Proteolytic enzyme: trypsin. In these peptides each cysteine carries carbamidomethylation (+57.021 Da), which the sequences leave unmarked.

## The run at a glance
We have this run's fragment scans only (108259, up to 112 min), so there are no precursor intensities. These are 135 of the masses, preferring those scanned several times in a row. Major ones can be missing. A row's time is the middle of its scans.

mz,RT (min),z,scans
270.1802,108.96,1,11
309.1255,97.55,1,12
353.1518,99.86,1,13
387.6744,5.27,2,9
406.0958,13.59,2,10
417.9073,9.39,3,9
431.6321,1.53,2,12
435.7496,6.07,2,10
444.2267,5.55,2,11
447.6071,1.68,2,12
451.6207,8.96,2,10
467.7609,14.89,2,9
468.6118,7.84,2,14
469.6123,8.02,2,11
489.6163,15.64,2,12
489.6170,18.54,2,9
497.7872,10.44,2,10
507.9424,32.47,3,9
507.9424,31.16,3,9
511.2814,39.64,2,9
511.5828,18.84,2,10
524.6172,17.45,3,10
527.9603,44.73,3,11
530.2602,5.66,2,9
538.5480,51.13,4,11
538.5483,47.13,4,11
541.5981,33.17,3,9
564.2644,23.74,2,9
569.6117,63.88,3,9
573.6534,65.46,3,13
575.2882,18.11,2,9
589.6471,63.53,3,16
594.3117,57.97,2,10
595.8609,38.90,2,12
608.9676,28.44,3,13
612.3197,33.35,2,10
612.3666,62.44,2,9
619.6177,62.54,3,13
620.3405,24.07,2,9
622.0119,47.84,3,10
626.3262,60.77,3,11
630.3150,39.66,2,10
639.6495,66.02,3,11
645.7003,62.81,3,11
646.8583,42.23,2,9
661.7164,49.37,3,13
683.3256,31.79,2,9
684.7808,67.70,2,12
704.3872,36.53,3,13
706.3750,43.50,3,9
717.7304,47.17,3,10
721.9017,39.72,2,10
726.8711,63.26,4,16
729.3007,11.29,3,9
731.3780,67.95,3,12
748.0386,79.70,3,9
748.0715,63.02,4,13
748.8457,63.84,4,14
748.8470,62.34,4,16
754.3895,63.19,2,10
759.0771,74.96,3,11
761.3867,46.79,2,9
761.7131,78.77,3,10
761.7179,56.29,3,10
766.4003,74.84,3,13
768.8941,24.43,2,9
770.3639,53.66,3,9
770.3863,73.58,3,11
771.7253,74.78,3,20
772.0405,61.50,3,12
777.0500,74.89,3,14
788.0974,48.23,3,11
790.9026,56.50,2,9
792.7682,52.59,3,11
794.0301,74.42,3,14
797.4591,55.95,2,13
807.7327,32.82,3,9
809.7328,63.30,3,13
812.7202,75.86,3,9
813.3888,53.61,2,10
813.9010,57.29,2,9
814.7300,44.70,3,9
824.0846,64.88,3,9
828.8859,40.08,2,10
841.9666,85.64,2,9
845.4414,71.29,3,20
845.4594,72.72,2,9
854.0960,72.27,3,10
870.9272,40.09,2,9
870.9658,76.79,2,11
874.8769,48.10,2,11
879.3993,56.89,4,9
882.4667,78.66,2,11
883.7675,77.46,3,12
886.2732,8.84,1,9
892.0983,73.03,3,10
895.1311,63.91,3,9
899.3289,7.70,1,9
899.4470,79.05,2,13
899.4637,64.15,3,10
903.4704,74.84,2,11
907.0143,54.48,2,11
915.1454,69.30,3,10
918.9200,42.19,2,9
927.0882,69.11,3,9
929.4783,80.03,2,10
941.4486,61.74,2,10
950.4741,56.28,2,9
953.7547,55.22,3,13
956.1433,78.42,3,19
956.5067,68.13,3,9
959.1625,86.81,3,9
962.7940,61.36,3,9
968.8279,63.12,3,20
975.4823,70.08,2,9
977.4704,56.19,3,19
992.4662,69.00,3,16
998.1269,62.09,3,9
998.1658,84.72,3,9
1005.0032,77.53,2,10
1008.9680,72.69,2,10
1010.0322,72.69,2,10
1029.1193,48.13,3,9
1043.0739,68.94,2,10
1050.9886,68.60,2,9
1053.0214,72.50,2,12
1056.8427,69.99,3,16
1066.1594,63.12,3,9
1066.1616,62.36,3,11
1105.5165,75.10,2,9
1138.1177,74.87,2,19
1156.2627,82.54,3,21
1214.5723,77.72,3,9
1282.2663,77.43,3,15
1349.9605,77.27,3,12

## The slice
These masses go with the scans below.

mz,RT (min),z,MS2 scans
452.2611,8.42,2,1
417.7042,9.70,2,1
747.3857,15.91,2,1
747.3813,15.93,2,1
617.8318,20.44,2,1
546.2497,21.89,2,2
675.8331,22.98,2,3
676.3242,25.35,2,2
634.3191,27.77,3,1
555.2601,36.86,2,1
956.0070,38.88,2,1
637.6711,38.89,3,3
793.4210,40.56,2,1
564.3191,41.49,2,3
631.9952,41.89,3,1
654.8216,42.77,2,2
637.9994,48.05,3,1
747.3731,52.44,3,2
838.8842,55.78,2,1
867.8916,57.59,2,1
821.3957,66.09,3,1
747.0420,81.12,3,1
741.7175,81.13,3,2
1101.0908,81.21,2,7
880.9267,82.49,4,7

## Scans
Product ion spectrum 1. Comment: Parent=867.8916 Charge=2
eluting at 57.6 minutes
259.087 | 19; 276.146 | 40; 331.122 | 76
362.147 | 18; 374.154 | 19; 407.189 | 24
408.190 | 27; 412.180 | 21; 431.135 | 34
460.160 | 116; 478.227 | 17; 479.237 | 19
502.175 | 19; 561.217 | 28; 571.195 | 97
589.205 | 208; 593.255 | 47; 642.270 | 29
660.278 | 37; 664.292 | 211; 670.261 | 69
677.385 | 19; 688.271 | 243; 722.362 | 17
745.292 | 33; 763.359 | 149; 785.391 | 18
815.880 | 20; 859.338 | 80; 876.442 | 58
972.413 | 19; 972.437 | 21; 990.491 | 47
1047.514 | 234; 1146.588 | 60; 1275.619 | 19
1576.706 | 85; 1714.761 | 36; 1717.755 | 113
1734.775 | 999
Annotated peaks: y3 = 407.189; y4 = 478.227; y5 = 593.255; y6 = 664.292; y7 = 763.359; y8 = 876.442; y9 = 990.491; y10 = 1047.514; y11 = 1146.588; y12 = 1275.619; y15 = 1576.706; b4 = 331.122; b5 = 460.160; b6 = 589.205; b7 = 688.271; b8 = 745.292; b9 = 859.338; b10 = 972.413; b6-H2O = 571.195; b7-H2O = 670.261; a7 = 660.278; p = 1734.775; internal GDEE = 431.135
Peptide matches:
#1 SAGDEEVGNLVADAMEK: firm, 99%

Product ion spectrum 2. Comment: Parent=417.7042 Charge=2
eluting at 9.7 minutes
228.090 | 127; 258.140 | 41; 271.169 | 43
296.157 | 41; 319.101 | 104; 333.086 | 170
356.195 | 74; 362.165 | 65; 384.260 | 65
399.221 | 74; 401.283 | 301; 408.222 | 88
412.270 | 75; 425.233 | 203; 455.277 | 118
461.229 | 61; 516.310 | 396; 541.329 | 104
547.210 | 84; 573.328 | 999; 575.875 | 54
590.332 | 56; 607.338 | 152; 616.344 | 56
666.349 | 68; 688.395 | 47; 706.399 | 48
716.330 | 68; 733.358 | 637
Annotated peaks: y3 = 401.283; y4 = 516.310; y5 = 573.328; y6 = 733.358; b3 = 319.101; b5 = 547.210; y2-NH3 = 271.169; y3-NH3 = 384.260; y6-NH3 = 716.330; internal GDIL = 399.221
Peptide matches:
#1 TCGDILR: firm, 99%

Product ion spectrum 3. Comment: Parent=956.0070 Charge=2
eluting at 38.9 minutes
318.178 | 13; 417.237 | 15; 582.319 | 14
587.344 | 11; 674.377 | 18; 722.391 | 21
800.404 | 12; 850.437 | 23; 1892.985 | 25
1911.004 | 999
Annotated peaks: y3 = 318.178; y4 = 417.237; y6 = 587.344; y7 = 674.377; y16 2+ = 800.404; b6 = 722.391; p = 1911.004
Peptide matches:
#1 VIVCHLGNGSSISAVVNGK: good, 90%

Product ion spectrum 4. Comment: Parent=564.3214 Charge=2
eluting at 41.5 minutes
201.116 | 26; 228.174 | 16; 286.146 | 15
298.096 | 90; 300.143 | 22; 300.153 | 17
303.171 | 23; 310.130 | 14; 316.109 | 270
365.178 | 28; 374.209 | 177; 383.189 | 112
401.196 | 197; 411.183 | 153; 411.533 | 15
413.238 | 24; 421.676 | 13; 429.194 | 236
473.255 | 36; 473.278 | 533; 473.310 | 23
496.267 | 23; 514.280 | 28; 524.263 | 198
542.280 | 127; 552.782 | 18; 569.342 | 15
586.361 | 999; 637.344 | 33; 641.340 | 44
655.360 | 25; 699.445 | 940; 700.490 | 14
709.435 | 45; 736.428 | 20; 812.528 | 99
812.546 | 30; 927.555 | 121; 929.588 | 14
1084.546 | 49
Annotated peaks: y3 = 303.171; y4 = 374.209; y5 = 473.278; y6 = 586.361; y7 = 699.445; y8 = 812.528; y9 = 927.555; b3 = 316.109; b4 = 429.194; b5 = 542.280; b6 = 655.360; y3-NH3 = 286.146; b4-H2O = 411.183; b5-H2O = 524.263; b6-H2O = 637.344; a5 = 514.280; internal ADI = 300.153; internal ADII = 413.238
Peptide matches:
#1 EADIIIVAAGR: firm, 99%

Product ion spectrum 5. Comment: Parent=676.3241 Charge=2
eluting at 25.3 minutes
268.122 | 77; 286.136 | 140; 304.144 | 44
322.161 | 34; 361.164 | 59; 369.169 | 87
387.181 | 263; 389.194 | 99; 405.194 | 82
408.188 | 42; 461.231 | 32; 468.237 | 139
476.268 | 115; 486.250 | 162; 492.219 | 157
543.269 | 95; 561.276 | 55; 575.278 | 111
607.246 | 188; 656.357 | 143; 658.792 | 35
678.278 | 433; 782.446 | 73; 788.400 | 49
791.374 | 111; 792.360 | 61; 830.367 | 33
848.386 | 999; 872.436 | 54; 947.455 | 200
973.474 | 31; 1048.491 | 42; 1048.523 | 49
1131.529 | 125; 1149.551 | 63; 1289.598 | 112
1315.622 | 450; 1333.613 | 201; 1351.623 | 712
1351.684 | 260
Annotated peaks: y4 = 492.219; y5 = 607.246; y6 = 678.278; y7 = 791.374; y8 = 848.386; y9 = 947.455; y11 = 1149.551; y11 2+ = 575.278; b3 = 304.144; b4 = 405.194; b11 = 1048.491; y8-H2O = 830.367; y11-H2O = 1131.529; b3-H2O = 286.136; b4-H2O = 387.181; b5-H2O = 486.250; b6-H2O = 543.269; b7-H2O = 656.357
Peptide matches:
#1 TTTTVGLADGMQ(deam)R: good, 95%

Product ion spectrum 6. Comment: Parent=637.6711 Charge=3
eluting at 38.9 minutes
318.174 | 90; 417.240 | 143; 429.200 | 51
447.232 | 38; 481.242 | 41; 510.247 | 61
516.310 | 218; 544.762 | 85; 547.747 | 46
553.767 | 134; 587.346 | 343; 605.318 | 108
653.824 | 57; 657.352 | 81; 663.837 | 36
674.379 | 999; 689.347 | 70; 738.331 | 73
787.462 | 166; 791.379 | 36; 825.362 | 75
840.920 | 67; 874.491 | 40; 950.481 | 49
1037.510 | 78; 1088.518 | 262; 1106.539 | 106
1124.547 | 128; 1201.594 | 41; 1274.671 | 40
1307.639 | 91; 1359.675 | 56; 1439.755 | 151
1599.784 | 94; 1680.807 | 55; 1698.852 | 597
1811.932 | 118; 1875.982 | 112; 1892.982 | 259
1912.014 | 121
The same neutral mass as scan 3, in a different charge state and at about the same time. Shared peaks include that scan's y3, y4, y6 and y7.
Annotated peaks: y3 = 318.174; y4 = 417.240; y5 = 516.310; y6 = 587.346; y7 = 674.379; y8 = 787.462; y9 = 874.491; y15 = 1439.755; y16 = 1599.784; y17 = 1698.852; y18 = 1811.932; b8 2+ = 447.232; b9 = 950.481; b10 = 1037.510; b11 = 1124.547; y7-NH3 = 657.352; y16-H2O 2+ = 791.379; y17-H2O 2+ = 840.920; b10-H2O 2+ = 510.247; b11-H2O = 1106.539; b11-H2O 2+ = 553.767; b13-NH3 = 1307.639; b13-H2O 2+ = 653.824; b14-H2O 2+ = 689.347
Peptide matches:
#1 VIVCHLGNGSSISAVVNGK: firm, 99%

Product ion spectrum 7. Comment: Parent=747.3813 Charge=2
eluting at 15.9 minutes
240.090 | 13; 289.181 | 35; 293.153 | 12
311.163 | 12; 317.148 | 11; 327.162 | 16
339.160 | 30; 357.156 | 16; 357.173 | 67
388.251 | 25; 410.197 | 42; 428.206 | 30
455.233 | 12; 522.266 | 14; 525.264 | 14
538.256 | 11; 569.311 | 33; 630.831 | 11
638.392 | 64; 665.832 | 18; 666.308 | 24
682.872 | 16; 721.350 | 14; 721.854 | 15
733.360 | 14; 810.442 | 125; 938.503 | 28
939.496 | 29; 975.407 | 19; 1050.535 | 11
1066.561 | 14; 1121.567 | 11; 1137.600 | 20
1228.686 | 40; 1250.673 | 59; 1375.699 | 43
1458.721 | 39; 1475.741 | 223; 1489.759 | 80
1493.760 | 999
Annotated peaks: y3 = 289.181; y4 = 388.251; y6 = 638.392; y8 = 810.442; y9 = 938.503; y10 = 1066.561; y11 = 1137.600; y11 2+ = 569.311; y12 = 1250.673; y13 2+ = 682.872; b3 = 357.173; b4 = 428.206; y10-NH3 2+ = 525.264; b3-H2O = 339.160; b4-H2O = 410.197; b5-H2O = 538.256; b6-H2O = 666.308; b9-H2O = 975.407; b13-NH3 2+ = 665.832; p = 1493.760
Peptide matches:
#1 ENLAQQGDHIVAAK: firm, 99%

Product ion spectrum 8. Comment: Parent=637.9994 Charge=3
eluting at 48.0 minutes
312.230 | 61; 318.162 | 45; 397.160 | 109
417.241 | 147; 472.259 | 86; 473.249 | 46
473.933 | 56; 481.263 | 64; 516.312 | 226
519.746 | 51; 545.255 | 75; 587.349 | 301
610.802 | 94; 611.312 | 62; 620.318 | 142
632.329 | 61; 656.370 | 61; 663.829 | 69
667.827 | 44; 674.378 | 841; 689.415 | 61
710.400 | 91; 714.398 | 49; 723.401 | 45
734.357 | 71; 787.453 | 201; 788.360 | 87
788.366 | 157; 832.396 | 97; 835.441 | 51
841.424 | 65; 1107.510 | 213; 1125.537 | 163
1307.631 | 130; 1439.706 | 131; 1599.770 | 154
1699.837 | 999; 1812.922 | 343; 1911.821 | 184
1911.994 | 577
Against scan 3, this peptide measures about 0.98 Da heavier. Recurring here: that scan's y4, y6 and y7.
Annotated peaks: y4 = 417.241; y5 = 516.312; y6 = 587.349; y7 = 674.378; y8 = 787.453; y10 2+ = 481.263; y17 = 1699.837; y18 = 1812.922; b3 = 312.230; b4 = 472.259; b10 2+ = 519.746; b11 = 1125.537; y7-H2O = 656.370; y17-H2O 2+ = 841.424; b11-H2O = 1107.510; b12-H2O 2+ = 610.802; b12-NH3 2+ = 611.312; b13-H2O = 1307.631; p-NH3 3+ = 632.329; p = 1911.994
Peptide matches:
#1 VIVCHLGN(deam)GSSISAVVNGK: good, 90%

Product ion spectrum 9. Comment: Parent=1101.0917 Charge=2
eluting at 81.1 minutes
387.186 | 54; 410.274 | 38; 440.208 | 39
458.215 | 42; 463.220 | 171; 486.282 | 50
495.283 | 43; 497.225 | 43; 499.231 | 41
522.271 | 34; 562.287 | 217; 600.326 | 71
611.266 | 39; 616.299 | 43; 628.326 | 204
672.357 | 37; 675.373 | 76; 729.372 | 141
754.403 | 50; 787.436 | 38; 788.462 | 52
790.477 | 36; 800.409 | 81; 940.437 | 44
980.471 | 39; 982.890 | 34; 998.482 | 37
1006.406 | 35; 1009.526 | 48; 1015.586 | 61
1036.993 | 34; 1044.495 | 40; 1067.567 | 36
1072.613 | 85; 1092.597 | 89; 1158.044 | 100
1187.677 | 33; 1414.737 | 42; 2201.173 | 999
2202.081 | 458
Annotated peaks: y5 = 463.220; y6 = 562.287; y7 = 675.373; y8 = 788.462; y10 = 1015.586; y11 = 1072.613; y16 2+ = 787.436; b4 = 387.186; b5 = 458.215; b7 = 628.326; b8 = 729.372; b9 = 800.409; b5-H2O = 440.208; b6-H2O = 497.225; b11-H2O = 998.482; p = 2201.173
Peptide matches:
#1 ALSDAGITASELGQVLLVGGSSR: good, 90%

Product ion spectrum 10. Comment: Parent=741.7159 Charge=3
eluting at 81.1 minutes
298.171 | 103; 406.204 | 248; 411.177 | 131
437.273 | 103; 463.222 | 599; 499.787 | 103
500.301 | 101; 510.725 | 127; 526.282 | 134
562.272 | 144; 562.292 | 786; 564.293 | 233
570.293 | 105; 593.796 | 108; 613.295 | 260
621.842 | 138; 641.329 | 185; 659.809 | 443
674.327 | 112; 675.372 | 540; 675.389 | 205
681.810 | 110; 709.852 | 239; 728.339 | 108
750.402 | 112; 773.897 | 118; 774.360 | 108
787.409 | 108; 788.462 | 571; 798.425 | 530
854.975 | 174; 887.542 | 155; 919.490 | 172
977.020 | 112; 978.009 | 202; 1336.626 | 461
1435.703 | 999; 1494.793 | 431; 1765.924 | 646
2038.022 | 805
Annotated peaks: y4 = 406.204; y5 = 463.222; y6 = 562.292; y7 = 675.372; y8 = 788.462; y9 = 887.542; y15 = 1494.793; y16 2+ = 798.425; y17 2+ = 854.975; y18 = 1765.924; b14 = 1336.626; b15 = 1435.703; y10-NH3 2+ = 499.787
Peptide matches:
#1 ALSDAGITASELGQVLLVGGSSR and a sodium ion in place of a proton (+21.982 Da), position not fixed by the fragments: tentative, 40%

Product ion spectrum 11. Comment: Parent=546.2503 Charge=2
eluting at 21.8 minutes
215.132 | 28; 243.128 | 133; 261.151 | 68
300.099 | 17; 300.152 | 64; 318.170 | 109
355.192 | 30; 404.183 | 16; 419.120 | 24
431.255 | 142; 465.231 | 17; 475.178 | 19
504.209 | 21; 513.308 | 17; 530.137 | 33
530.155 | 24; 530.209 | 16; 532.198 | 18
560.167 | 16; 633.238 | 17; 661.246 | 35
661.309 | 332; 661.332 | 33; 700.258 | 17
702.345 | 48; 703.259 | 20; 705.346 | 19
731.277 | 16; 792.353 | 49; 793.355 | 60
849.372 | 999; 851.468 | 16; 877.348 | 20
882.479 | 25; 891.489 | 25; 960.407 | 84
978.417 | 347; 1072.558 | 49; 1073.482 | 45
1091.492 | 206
Annotated peaks: y3 = 261.151; y4 = 318.170; y5 = 431.255; y7 = 661.309; y8 = 792.353; y9 = 849.372; y10 = 978.417; b2 = 243.128; b3 = 300.152; b6 = 661.246; y10-H2O = 960.407; p = 1091.492; internal GMDD = 419.120; internal MDDI = 475.178
Peptide matches:
#1 IEGMDDIGGGK: tentative, 50%
#2 IEGMDDLGGGK: tentative, 50%
The sequence fits with Ile and with Leu.

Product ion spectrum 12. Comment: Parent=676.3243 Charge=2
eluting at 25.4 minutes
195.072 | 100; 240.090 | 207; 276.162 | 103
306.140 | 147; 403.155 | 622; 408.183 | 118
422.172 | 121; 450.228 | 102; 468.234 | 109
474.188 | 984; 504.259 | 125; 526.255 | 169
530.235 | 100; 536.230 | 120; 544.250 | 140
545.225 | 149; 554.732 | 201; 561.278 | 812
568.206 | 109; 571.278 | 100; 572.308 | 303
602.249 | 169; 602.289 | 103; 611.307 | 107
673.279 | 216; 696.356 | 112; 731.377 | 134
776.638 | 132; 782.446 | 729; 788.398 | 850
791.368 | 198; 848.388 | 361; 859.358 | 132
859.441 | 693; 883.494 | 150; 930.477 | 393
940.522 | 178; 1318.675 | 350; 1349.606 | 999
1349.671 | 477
Annotated peaks: nothing assigned
Peptide matches: not identified

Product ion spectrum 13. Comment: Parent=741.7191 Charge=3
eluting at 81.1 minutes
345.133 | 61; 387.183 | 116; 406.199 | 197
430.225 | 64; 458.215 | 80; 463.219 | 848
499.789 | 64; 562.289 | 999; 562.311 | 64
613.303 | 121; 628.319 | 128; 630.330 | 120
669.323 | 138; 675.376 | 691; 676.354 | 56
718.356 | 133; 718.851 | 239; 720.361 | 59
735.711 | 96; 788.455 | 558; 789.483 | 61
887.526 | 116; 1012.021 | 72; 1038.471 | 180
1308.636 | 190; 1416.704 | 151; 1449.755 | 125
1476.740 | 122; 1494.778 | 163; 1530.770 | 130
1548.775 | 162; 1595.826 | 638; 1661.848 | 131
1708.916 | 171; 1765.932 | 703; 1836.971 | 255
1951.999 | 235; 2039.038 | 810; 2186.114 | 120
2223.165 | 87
Relative to scan 9, the neutral mass is about 21.97 Da heavier. The peaks in common include scan 9's b4, b5, b7, y5, y6, y7 and y8.
Annotated peaks: y4 = 406.199; y5 = 463.219; y6 = 562.289; y7 = 675.376; y8 = 788.455; y9 = 887.526; y15 = 1494.778; y16 = 1595.826; y17 = 1708.916; y18 = 1765.932; y19 = 1836.971; y20 = 1951.999; y21 = 2039.038; b4 = 387.183; b5 = 458.215; b7 = 628.319; b11 = 1038.471; b16 = 1548.775; b17 = 1661.848; y10-NH3 2+ = 499.789; y15-H2O = 1476.740; b16-H2O = 1530.770; a5 = 430.225; p-H2O 3+ = 735.711
Peptide matches:
#1 ALSDAGITASELGQVLLVGGSSR plus a sodium ion in place of a proton (+21.982 Da), site not determined: good, 90%

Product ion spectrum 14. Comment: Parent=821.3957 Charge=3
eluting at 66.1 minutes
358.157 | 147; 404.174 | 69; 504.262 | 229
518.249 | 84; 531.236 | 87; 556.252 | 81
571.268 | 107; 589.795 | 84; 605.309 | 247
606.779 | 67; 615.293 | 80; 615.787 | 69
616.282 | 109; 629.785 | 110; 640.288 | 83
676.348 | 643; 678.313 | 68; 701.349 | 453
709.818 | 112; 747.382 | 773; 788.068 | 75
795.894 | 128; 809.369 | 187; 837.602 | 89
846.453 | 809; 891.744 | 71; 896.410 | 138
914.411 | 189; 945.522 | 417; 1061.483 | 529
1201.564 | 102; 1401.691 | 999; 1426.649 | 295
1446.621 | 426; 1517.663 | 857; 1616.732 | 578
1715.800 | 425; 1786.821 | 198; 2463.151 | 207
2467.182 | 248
Annotated peaks: y4 = 504.262; y5 = 605.309; y6 = 676.348; y7 = 747.382; y8 = 846.453; y9 = 945.522; y14 = 1401.691; y14 2+ = 701.349; b5 = 518.249; b8 = 914.411; b9 = 1061.483; b9 2+ = 531.236; b11 2+ = 615.293; b13 = 1446.621; b14 = 1517.663; b15 = 1616.732; b16 = 1715.800; b17 = 1786.821; b8-H2O = 896.410; internal EVE = 358.157; internal PAGCAV = 556.252
Peptide matches:
#1 EFGAIHCVFPAGCAVVAATEVEK: good, 90%

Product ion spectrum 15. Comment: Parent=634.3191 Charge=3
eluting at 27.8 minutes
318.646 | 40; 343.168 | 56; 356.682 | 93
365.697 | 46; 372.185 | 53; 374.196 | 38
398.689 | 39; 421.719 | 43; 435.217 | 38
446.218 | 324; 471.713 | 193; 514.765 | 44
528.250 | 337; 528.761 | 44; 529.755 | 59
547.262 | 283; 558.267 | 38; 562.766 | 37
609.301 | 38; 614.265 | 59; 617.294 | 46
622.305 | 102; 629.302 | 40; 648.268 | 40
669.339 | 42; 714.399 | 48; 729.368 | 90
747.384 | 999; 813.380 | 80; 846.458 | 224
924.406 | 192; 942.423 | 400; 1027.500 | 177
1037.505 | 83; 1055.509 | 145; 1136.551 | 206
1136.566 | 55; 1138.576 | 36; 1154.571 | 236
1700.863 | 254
Annotated peaks: y4 = 446.218; y5 = 547.262; y7 = 747.384; y7 2+ = 374.196; y8 = 846.458; y16 = 1700.863; b8 = 813.380; b9 = 942.423; b9 2+ = 471.713; b10 = 1055.509; b10 2+ = 528.250; b11 = 1154.571; y7-H2O = 729.368; y12-NH3 2+ = 629.302; b6-H2O = 609.301; b8-NH3 2+ = 398.689; b9-H2O = 924.406; b10-H2O = 1037.505; b11-H2O = 1136.566; b13-NH3 2+ = 669.339; internal RGE = 343.168
Peptide matches:
#1 EANGVRGEEIVISTPDSK: good, 90%

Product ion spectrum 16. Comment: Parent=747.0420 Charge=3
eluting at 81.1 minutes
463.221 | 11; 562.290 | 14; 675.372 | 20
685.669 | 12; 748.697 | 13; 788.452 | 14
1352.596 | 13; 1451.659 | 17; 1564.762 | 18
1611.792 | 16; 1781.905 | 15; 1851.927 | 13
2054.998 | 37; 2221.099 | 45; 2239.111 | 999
Annotated peaks: y5 = 463.221; y6 = 562.290; y7 = 675.372; y8 = 788.452; y16 = 1611.792; y18 = 1781.905; y21 = 2054.998; y21 3+ = 685.669; b14 = 1352.596; b15 = 1451.659; b16 = 1564.762; p = 2239.111
Peptide matches:
#1 ALSDAGITASELGQVLLVGGSSR with a calcium ion in place of two protons (+37.947 Da) (unlocalised): tentative, 40%

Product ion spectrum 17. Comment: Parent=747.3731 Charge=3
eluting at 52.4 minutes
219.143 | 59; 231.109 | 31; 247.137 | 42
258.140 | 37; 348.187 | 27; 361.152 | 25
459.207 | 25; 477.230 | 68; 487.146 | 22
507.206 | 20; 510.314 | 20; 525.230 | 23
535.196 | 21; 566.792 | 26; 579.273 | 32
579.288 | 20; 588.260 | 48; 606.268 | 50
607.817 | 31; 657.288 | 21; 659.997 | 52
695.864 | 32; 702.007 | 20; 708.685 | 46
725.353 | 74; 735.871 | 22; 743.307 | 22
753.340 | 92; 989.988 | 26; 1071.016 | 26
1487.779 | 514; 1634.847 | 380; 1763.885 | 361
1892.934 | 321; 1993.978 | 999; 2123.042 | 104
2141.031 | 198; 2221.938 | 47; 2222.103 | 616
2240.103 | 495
Annotated peaks: y12 2+ = 695.864; y13 = 1487.779; y14 = 1634.847; y15 = 1763.885; y16 = 1892.934; y17 = 1993.978; y18 = 2141.031; y18 2+ = 1071.016; b3 = 348.187; b4 = 477.230; b5 = 606.268; b6 = 753.340; y2-H2O = 258.140; y13-NH3 2+ = 735.871; y18-H2O = 2123.042; b5-H2O = 588.260; a2 = 219.143; p = 2240.103; internal FTEE = 507.206
Peptide matches:
#1 VFTEEFPYTEARPAVINEK: good, 90%

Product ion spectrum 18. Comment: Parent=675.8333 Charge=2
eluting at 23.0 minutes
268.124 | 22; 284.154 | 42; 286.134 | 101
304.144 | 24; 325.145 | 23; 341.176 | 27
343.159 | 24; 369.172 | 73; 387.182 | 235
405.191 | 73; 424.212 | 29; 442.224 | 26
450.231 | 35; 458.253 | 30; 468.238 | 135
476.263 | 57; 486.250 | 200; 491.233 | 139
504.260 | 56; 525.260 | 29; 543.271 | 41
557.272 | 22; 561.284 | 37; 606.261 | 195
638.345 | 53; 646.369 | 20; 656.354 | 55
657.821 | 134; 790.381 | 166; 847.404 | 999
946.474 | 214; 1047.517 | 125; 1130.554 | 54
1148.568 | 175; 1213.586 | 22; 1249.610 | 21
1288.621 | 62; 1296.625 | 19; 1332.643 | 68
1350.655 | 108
Relative to scan 5, this peptide measures about 0.98 Da lighter. Recurring here: scan 5's b3 and b4. Shifted by that mass: that scan's y4 to 491.233, y5 to 606.261, y7 to 790.381, y8 to 847.404, y9 to 946.474.
Annotated peaks: y4 = 491.233; y5 = 606.261; y7 = 790.381; y8 = 847.404; y8 2+ = 424.212; y9 = 946.474; y10 = 1047.517; y11 = 1148.568; y12 = 1249.610; b3 = 304.144; b4 = 405.191; b5 = 504.260; b6 = 561.284; y11-H2O = 1130.554; b3-H2O = 286.134; b4-H2O = 387.182; b5-H2O = 486.250; b6-H2O = 543.271; b7-H2O = 656.354; p = 1350.655
Peptide matches:
#1 TTTTVGLADGMQR: firm, 99%

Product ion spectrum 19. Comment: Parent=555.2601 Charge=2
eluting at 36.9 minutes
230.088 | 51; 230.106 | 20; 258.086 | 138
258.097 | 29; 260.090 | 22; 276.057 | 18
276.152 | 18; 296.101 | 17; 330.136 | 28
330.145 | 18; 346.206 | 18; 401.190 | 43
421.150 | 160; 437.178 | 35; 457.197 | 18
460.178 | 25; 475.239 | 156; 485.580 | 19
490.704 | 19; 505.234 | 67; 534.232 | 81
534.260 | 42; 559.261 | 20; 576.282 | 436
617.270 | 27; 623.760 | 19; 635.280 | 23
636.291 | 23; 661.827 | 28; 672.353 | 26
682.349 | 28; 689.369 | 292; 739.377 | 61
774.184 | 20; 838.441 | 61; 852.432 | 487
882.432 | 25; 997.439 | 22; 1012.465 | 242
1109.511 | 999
Annotated peaks: y4 = 475.239; y5 = 576.282; y6 = 689.369; y7 = 852.432; y8 = 1012.465; b2 = 258.086; b3 = 421.150; b4 = 534.232; b5 = 635.280; y3-NH3 = 401.190; y5-NH3 = 559.261; y6-NH3 = 672.353; b5-H2O = 617.270; p = 1109.511; internal CYI = 437.178
Peptide matches:
#1 PCYITGWGR: firm, 99%

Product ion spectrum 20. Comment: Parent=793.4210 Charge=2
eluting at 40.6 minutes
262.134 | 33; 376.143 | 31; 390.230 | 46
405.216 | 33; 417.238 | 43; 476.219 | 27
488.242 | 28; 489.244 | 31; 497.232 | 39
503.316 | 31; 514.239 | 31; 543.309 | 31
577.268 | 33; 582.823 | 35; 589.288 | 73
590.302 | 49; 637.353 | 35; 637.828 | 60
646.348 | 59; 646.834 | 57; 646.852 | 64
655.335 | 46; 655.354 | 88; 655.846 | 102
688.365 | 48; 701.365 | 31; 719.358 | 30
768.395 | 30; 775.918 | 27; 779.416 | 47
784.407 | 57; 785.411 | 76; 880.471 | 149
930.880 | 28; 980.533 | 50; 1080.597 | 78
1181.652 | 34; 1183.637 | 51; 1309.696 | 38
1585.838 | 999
Annotated peaks: y3 = 390.230; y4 = 503.316; y6 = 779.416; y7 = 880.471; y9 = 1080.597; y10 = 1181.652; y11 = 1309.696; y11 2+ = 655.354; b3 = 405.216; y11-H2O 2+ = 646.348; y11-NH3 2+ = 646.834; b4-H2O = 488.242; b4-NH3 = 489.244; b5-H2O = 589.288; b6-H2O = 688.365; p-H2O 2+ = 784.407; p = 1585.838; y11-H2O 2+ isotope = 646.852
Peptide matches:
#1 IYQTTVTEFIKDK: firm, 99%

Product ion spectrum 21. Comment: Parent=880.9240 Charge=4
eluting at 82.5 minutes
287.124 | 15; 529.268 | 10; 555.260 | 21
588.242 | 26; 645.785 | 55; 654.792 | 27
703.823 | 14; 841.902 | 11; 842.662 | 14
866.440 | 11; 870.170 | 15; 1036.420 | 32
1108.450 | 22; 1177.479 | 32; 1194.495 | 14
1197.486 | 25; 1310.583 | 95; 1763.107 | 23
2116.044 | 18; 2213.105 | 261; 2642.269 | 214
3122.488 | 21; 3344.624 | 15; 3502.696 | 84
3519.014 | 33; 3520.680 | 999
Annotated peaks: nothing assigned
Peptide matches: no confident match

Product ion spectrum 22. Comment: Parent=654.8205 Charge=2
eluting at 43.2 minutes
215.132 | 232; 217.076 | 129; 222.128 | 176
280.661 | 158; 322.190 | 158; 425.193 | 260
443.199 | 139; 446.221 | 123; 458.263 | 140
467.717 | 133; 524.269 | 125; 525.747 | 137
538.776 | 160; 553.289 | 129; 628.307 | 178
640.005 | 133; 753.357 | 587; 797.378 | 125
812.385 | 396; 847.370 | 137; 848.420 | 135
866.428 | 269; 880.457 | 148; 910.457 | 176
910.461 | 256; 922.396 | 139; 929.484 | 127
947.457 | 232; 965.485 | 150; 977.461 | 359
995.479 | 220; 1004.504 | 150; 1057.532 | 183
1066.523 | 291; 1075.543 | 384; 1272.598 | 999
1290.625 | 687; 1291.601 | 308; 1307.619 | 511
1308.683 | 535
Annotated peaks: y6 = 753.357; y7 = 866.428; y8 = 995.479; y9 = 1066.523; b9 = 1075.543; y7-H2O = 848.420; y8-H2O = 977.461; b8-H2O = 910.461; b9-H2O = 1057.532
Peptide matches:
#1 ELAELRDTFNT: firm, 99%

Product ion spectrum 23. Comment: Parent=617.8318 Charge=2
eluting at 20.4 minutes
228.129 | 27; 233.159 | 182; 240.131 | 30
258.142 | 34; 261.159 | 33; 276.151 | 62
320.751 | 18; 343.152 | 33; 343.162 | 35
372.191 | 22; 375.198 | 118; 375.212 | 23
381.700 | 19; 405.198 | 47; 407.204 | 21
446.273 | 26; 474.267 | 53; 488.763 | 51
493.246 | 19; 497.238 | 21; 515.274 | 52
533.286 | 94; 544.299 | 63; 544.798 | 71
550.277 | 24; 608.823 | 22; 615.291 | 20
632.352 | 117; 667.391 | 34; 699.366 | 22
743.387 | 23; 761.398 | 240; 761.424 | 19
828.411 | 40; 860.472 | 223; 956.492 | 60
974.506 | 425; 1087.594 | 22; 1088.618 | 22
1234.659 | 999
Annotated peaks: y2 = 276.151; y3 = 405.198; y4 = 533.286; y5 = 632.352; y6 = 761.398; y7 = 860.472; y8 = 974.506; y9 = 1087.594; y9 2+ = 544.299; b2 = 261.159; b3 = 375.198; b4 = 474.267; y2-H2O = 258.142; y4-H2O = 515.274; y6-H2O = 743.387; y6-H2O 2+ = 372.191; y8-H2O = 956.492; a2 = 233.159; a4 = 446.273; p-H2O 2+ = 608.823; p = 1234.659; y9 2+ isotope = 544.798
Peptide matches:
#1 FLNVEVKEEK: firm, 99%

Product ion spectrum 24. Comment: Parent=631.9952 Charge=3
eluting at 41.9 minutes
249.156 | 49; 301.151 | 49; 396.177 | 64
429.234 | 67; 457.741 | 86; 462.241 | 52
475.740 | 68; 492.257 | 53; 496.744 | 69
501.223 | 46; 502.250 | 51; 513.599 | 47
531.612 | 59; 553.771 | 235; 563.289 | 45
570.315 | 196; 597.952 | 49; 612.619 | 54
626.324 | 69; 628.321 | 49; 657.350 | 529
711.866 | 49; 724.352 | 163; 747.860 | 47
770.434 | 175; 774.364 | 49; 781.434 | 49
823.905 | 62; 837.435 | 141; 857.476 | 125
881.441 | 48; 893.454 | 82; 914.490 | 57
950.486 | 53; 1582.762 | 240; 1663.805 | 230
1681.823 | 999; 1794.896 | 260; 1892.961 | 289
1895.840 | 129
Compared with scan 6, this peptide measures about 17.03 Da lighter. The peaks in common include that scan's b9. Shifted by that mass: that scan's y3 to 301.151, y6 to 570.315, y7 to 657.350, y8 to 770.434, y9 to 857.476.
Annotated peaks: y3 = 301.151; y6 = 570.315; y7 = 657.350; y8 = 770.434; y9 = 857.476; y9 2+ = 429.234; y15 2+ = 711.866; y16 = 1582.762; y17 = 1681.823; y18 = 1794.896; b8 = 893.454; b9 = 950.486; b9 2+ = 475.740; y11-H2O 2+ = 492.257; y17-H2O = 1663.805; b11-H2O 2+ = 553.771; b17-NH3 2+ = 837.435; p-NH3 3+ = 626.324
Peptide matches:
#1 VIVCHLGNGSSISAVVN(-nh3)GK: fair, 70%

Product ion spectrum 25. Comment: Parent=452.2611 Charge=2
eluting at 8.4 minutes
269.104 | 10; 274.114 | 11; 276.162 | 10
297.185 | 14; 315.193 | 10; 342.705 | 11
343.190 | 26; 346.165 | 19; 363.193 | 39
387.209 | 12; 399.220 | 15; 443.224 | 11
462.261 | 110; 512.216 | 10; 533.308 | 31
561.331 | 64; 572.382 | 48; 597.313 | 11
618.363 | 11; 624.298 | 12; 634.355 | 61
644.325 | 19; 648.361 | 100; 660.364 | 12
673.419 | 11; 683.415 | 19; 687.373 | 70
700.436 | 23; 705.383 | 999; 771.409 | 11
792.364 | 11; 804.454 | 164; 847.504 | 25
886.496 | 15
Annotated peaks: y2 = 276.162; y3 = 363.193; y4 = 462.261; y5 = 561.331; y6 = 648.361; y7 = 705.383; y8 = 804.454; b4 = 343.190; y3-NH3 = 346.165; y7-H2O = 687.373
Peptide matches:
#1 VVGSVVSTR: firm, 99%

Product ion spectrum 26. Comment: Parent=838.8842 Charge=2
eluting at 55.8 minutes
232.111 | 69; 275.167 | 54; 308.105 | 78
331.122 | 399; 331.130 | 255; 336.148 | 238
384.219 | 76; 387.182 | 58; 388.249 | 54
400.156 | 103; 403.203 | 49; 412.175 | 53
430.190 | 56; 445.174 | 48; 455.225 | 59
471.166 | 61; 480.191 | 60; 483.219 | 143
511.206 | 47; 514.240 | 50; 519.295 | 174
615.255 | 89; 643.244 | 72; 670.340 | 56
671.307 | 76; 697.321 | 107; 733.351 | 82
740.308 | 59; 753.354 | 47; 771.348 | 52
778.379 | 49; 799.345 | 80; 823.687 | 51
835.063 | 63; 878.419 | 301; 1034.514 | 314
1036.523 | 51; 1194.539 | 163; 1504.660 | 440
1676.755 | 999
Annotated peaks: y2 = 275.167; y3 = 388.249; y4 = 519.295; y7 = 878.419; y9 = 1034.514; y10 = 1194.539; y11 2+ = 671.307; y12 = 1504.660; b3 = 336.148; b4 = 483.219; b5 = 643.244; b7 = 799.345; a4 = 455.225; a5 = 615.255; p = 1676.755; internal GVTE = 387.182; internal YFC = 471.166
Peptide matches:
#1 TAYFCGVTEEMLQK: firm, 99%

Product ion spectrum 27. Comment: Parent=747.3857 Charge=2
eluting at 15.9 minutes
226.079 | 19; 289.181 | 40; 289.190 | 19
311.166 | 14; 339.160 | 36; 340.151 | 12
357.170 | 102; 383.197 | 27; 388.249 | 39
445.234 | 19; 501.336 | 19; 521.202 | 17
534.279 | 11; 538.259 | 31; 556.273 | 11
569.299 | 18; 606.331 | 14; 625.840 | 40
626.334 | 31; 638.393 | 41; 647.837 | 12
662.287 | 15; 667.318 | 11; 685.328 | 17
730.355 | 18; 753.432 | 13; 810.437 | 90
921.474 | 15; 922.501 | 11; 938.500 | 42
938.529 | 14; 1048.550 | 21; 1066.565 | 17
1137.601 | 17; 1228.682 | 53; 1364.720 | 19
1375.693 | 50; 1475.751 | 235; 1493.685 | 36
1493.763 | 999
The same precursor as scan 7 and at about the same time. Shared peaks include scan 7's y3, y4, y6, y8, y9, y10, y11 and y11 2+.
Annotated peaks: y3 = 289.190; y4 = 388.249; y5 = 501.336; y6 = 638.393; y7 = 753.432; y8 = 810.437; y9 = 938.500; y10 = 1066.565; y11 = 1137.601; y11 2+ = 569.299; y12 2+ = 625.840; y13 = 1364.720; b3 = 357.170; b5 = 556.273; y9-NH3 = 921.474; y10-H2O = 1048.550; b2-H2O = 226.079; b3-H2O = 339.160; b3-NH3 = 340.151; b5-H2O = 538.259; b6-NH3 = 667.318; p = 1493.763
Peptide matches:
#1 ENLAQQGDHIVAAK: firm, 99%

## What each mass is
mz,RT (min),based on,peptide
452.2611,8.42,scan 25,VVGSVVSTR
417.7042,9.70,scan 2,TCGDILR
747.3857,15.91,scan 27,ENLAQQGDHIVAAK
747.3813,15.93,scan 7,ENLAQQGDHIVAAK
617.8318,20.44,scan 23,FLNVEVKEEK
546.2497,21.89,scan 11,IEGMDDIGGGK (I or L uncertain)
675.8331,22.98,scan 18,TTTTVGLADGMQR
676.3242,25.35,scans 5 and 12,TTTTVGLADGMQ(deam)R
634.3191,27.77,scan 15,EANGVRGEEIVISTPDSK
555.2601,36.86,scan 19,PCYITGWGR
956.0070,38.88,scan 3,VIVCHLGNGSSISAVVNGK
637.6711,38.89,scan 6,VIVCHLGNGSSISAVVNGK
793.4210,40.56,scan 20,IYQTTVTEFIKDK
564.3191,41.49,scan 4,EADIIIVAAGR
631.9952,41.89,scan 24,VIVCHLGNGSSISAVVN(-nh3)GK (uncertain)
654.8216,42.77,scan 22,ELAELRDTFNT
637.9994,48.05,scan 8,VIVCHLGN(deam)GSSISAVVNGK
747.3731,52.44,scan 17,VFTEEFPYTEARPAVINEK
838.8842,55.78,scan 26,TAYFCGVTEEMLQK
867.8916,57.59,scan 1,SAGDEEVGNLVADAMEK
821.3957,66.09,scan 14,EFGAIHCVFPAGCAVVAATEVEK
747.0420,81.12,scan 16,ALSDAGITASELGQVLLVGGSSR with a calcium ion in place of two protons (+37.947 Da) (unlocalised) (only a guess)
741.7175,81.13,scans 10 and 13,ALSDAGITASELGQVLLVGGSSR with a sodium ion in place of a proton (+21.982 Da); the site is not settled
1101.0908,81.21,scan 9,ALSDAGITASELGQVLLVGGSSR
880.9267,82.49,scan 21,no label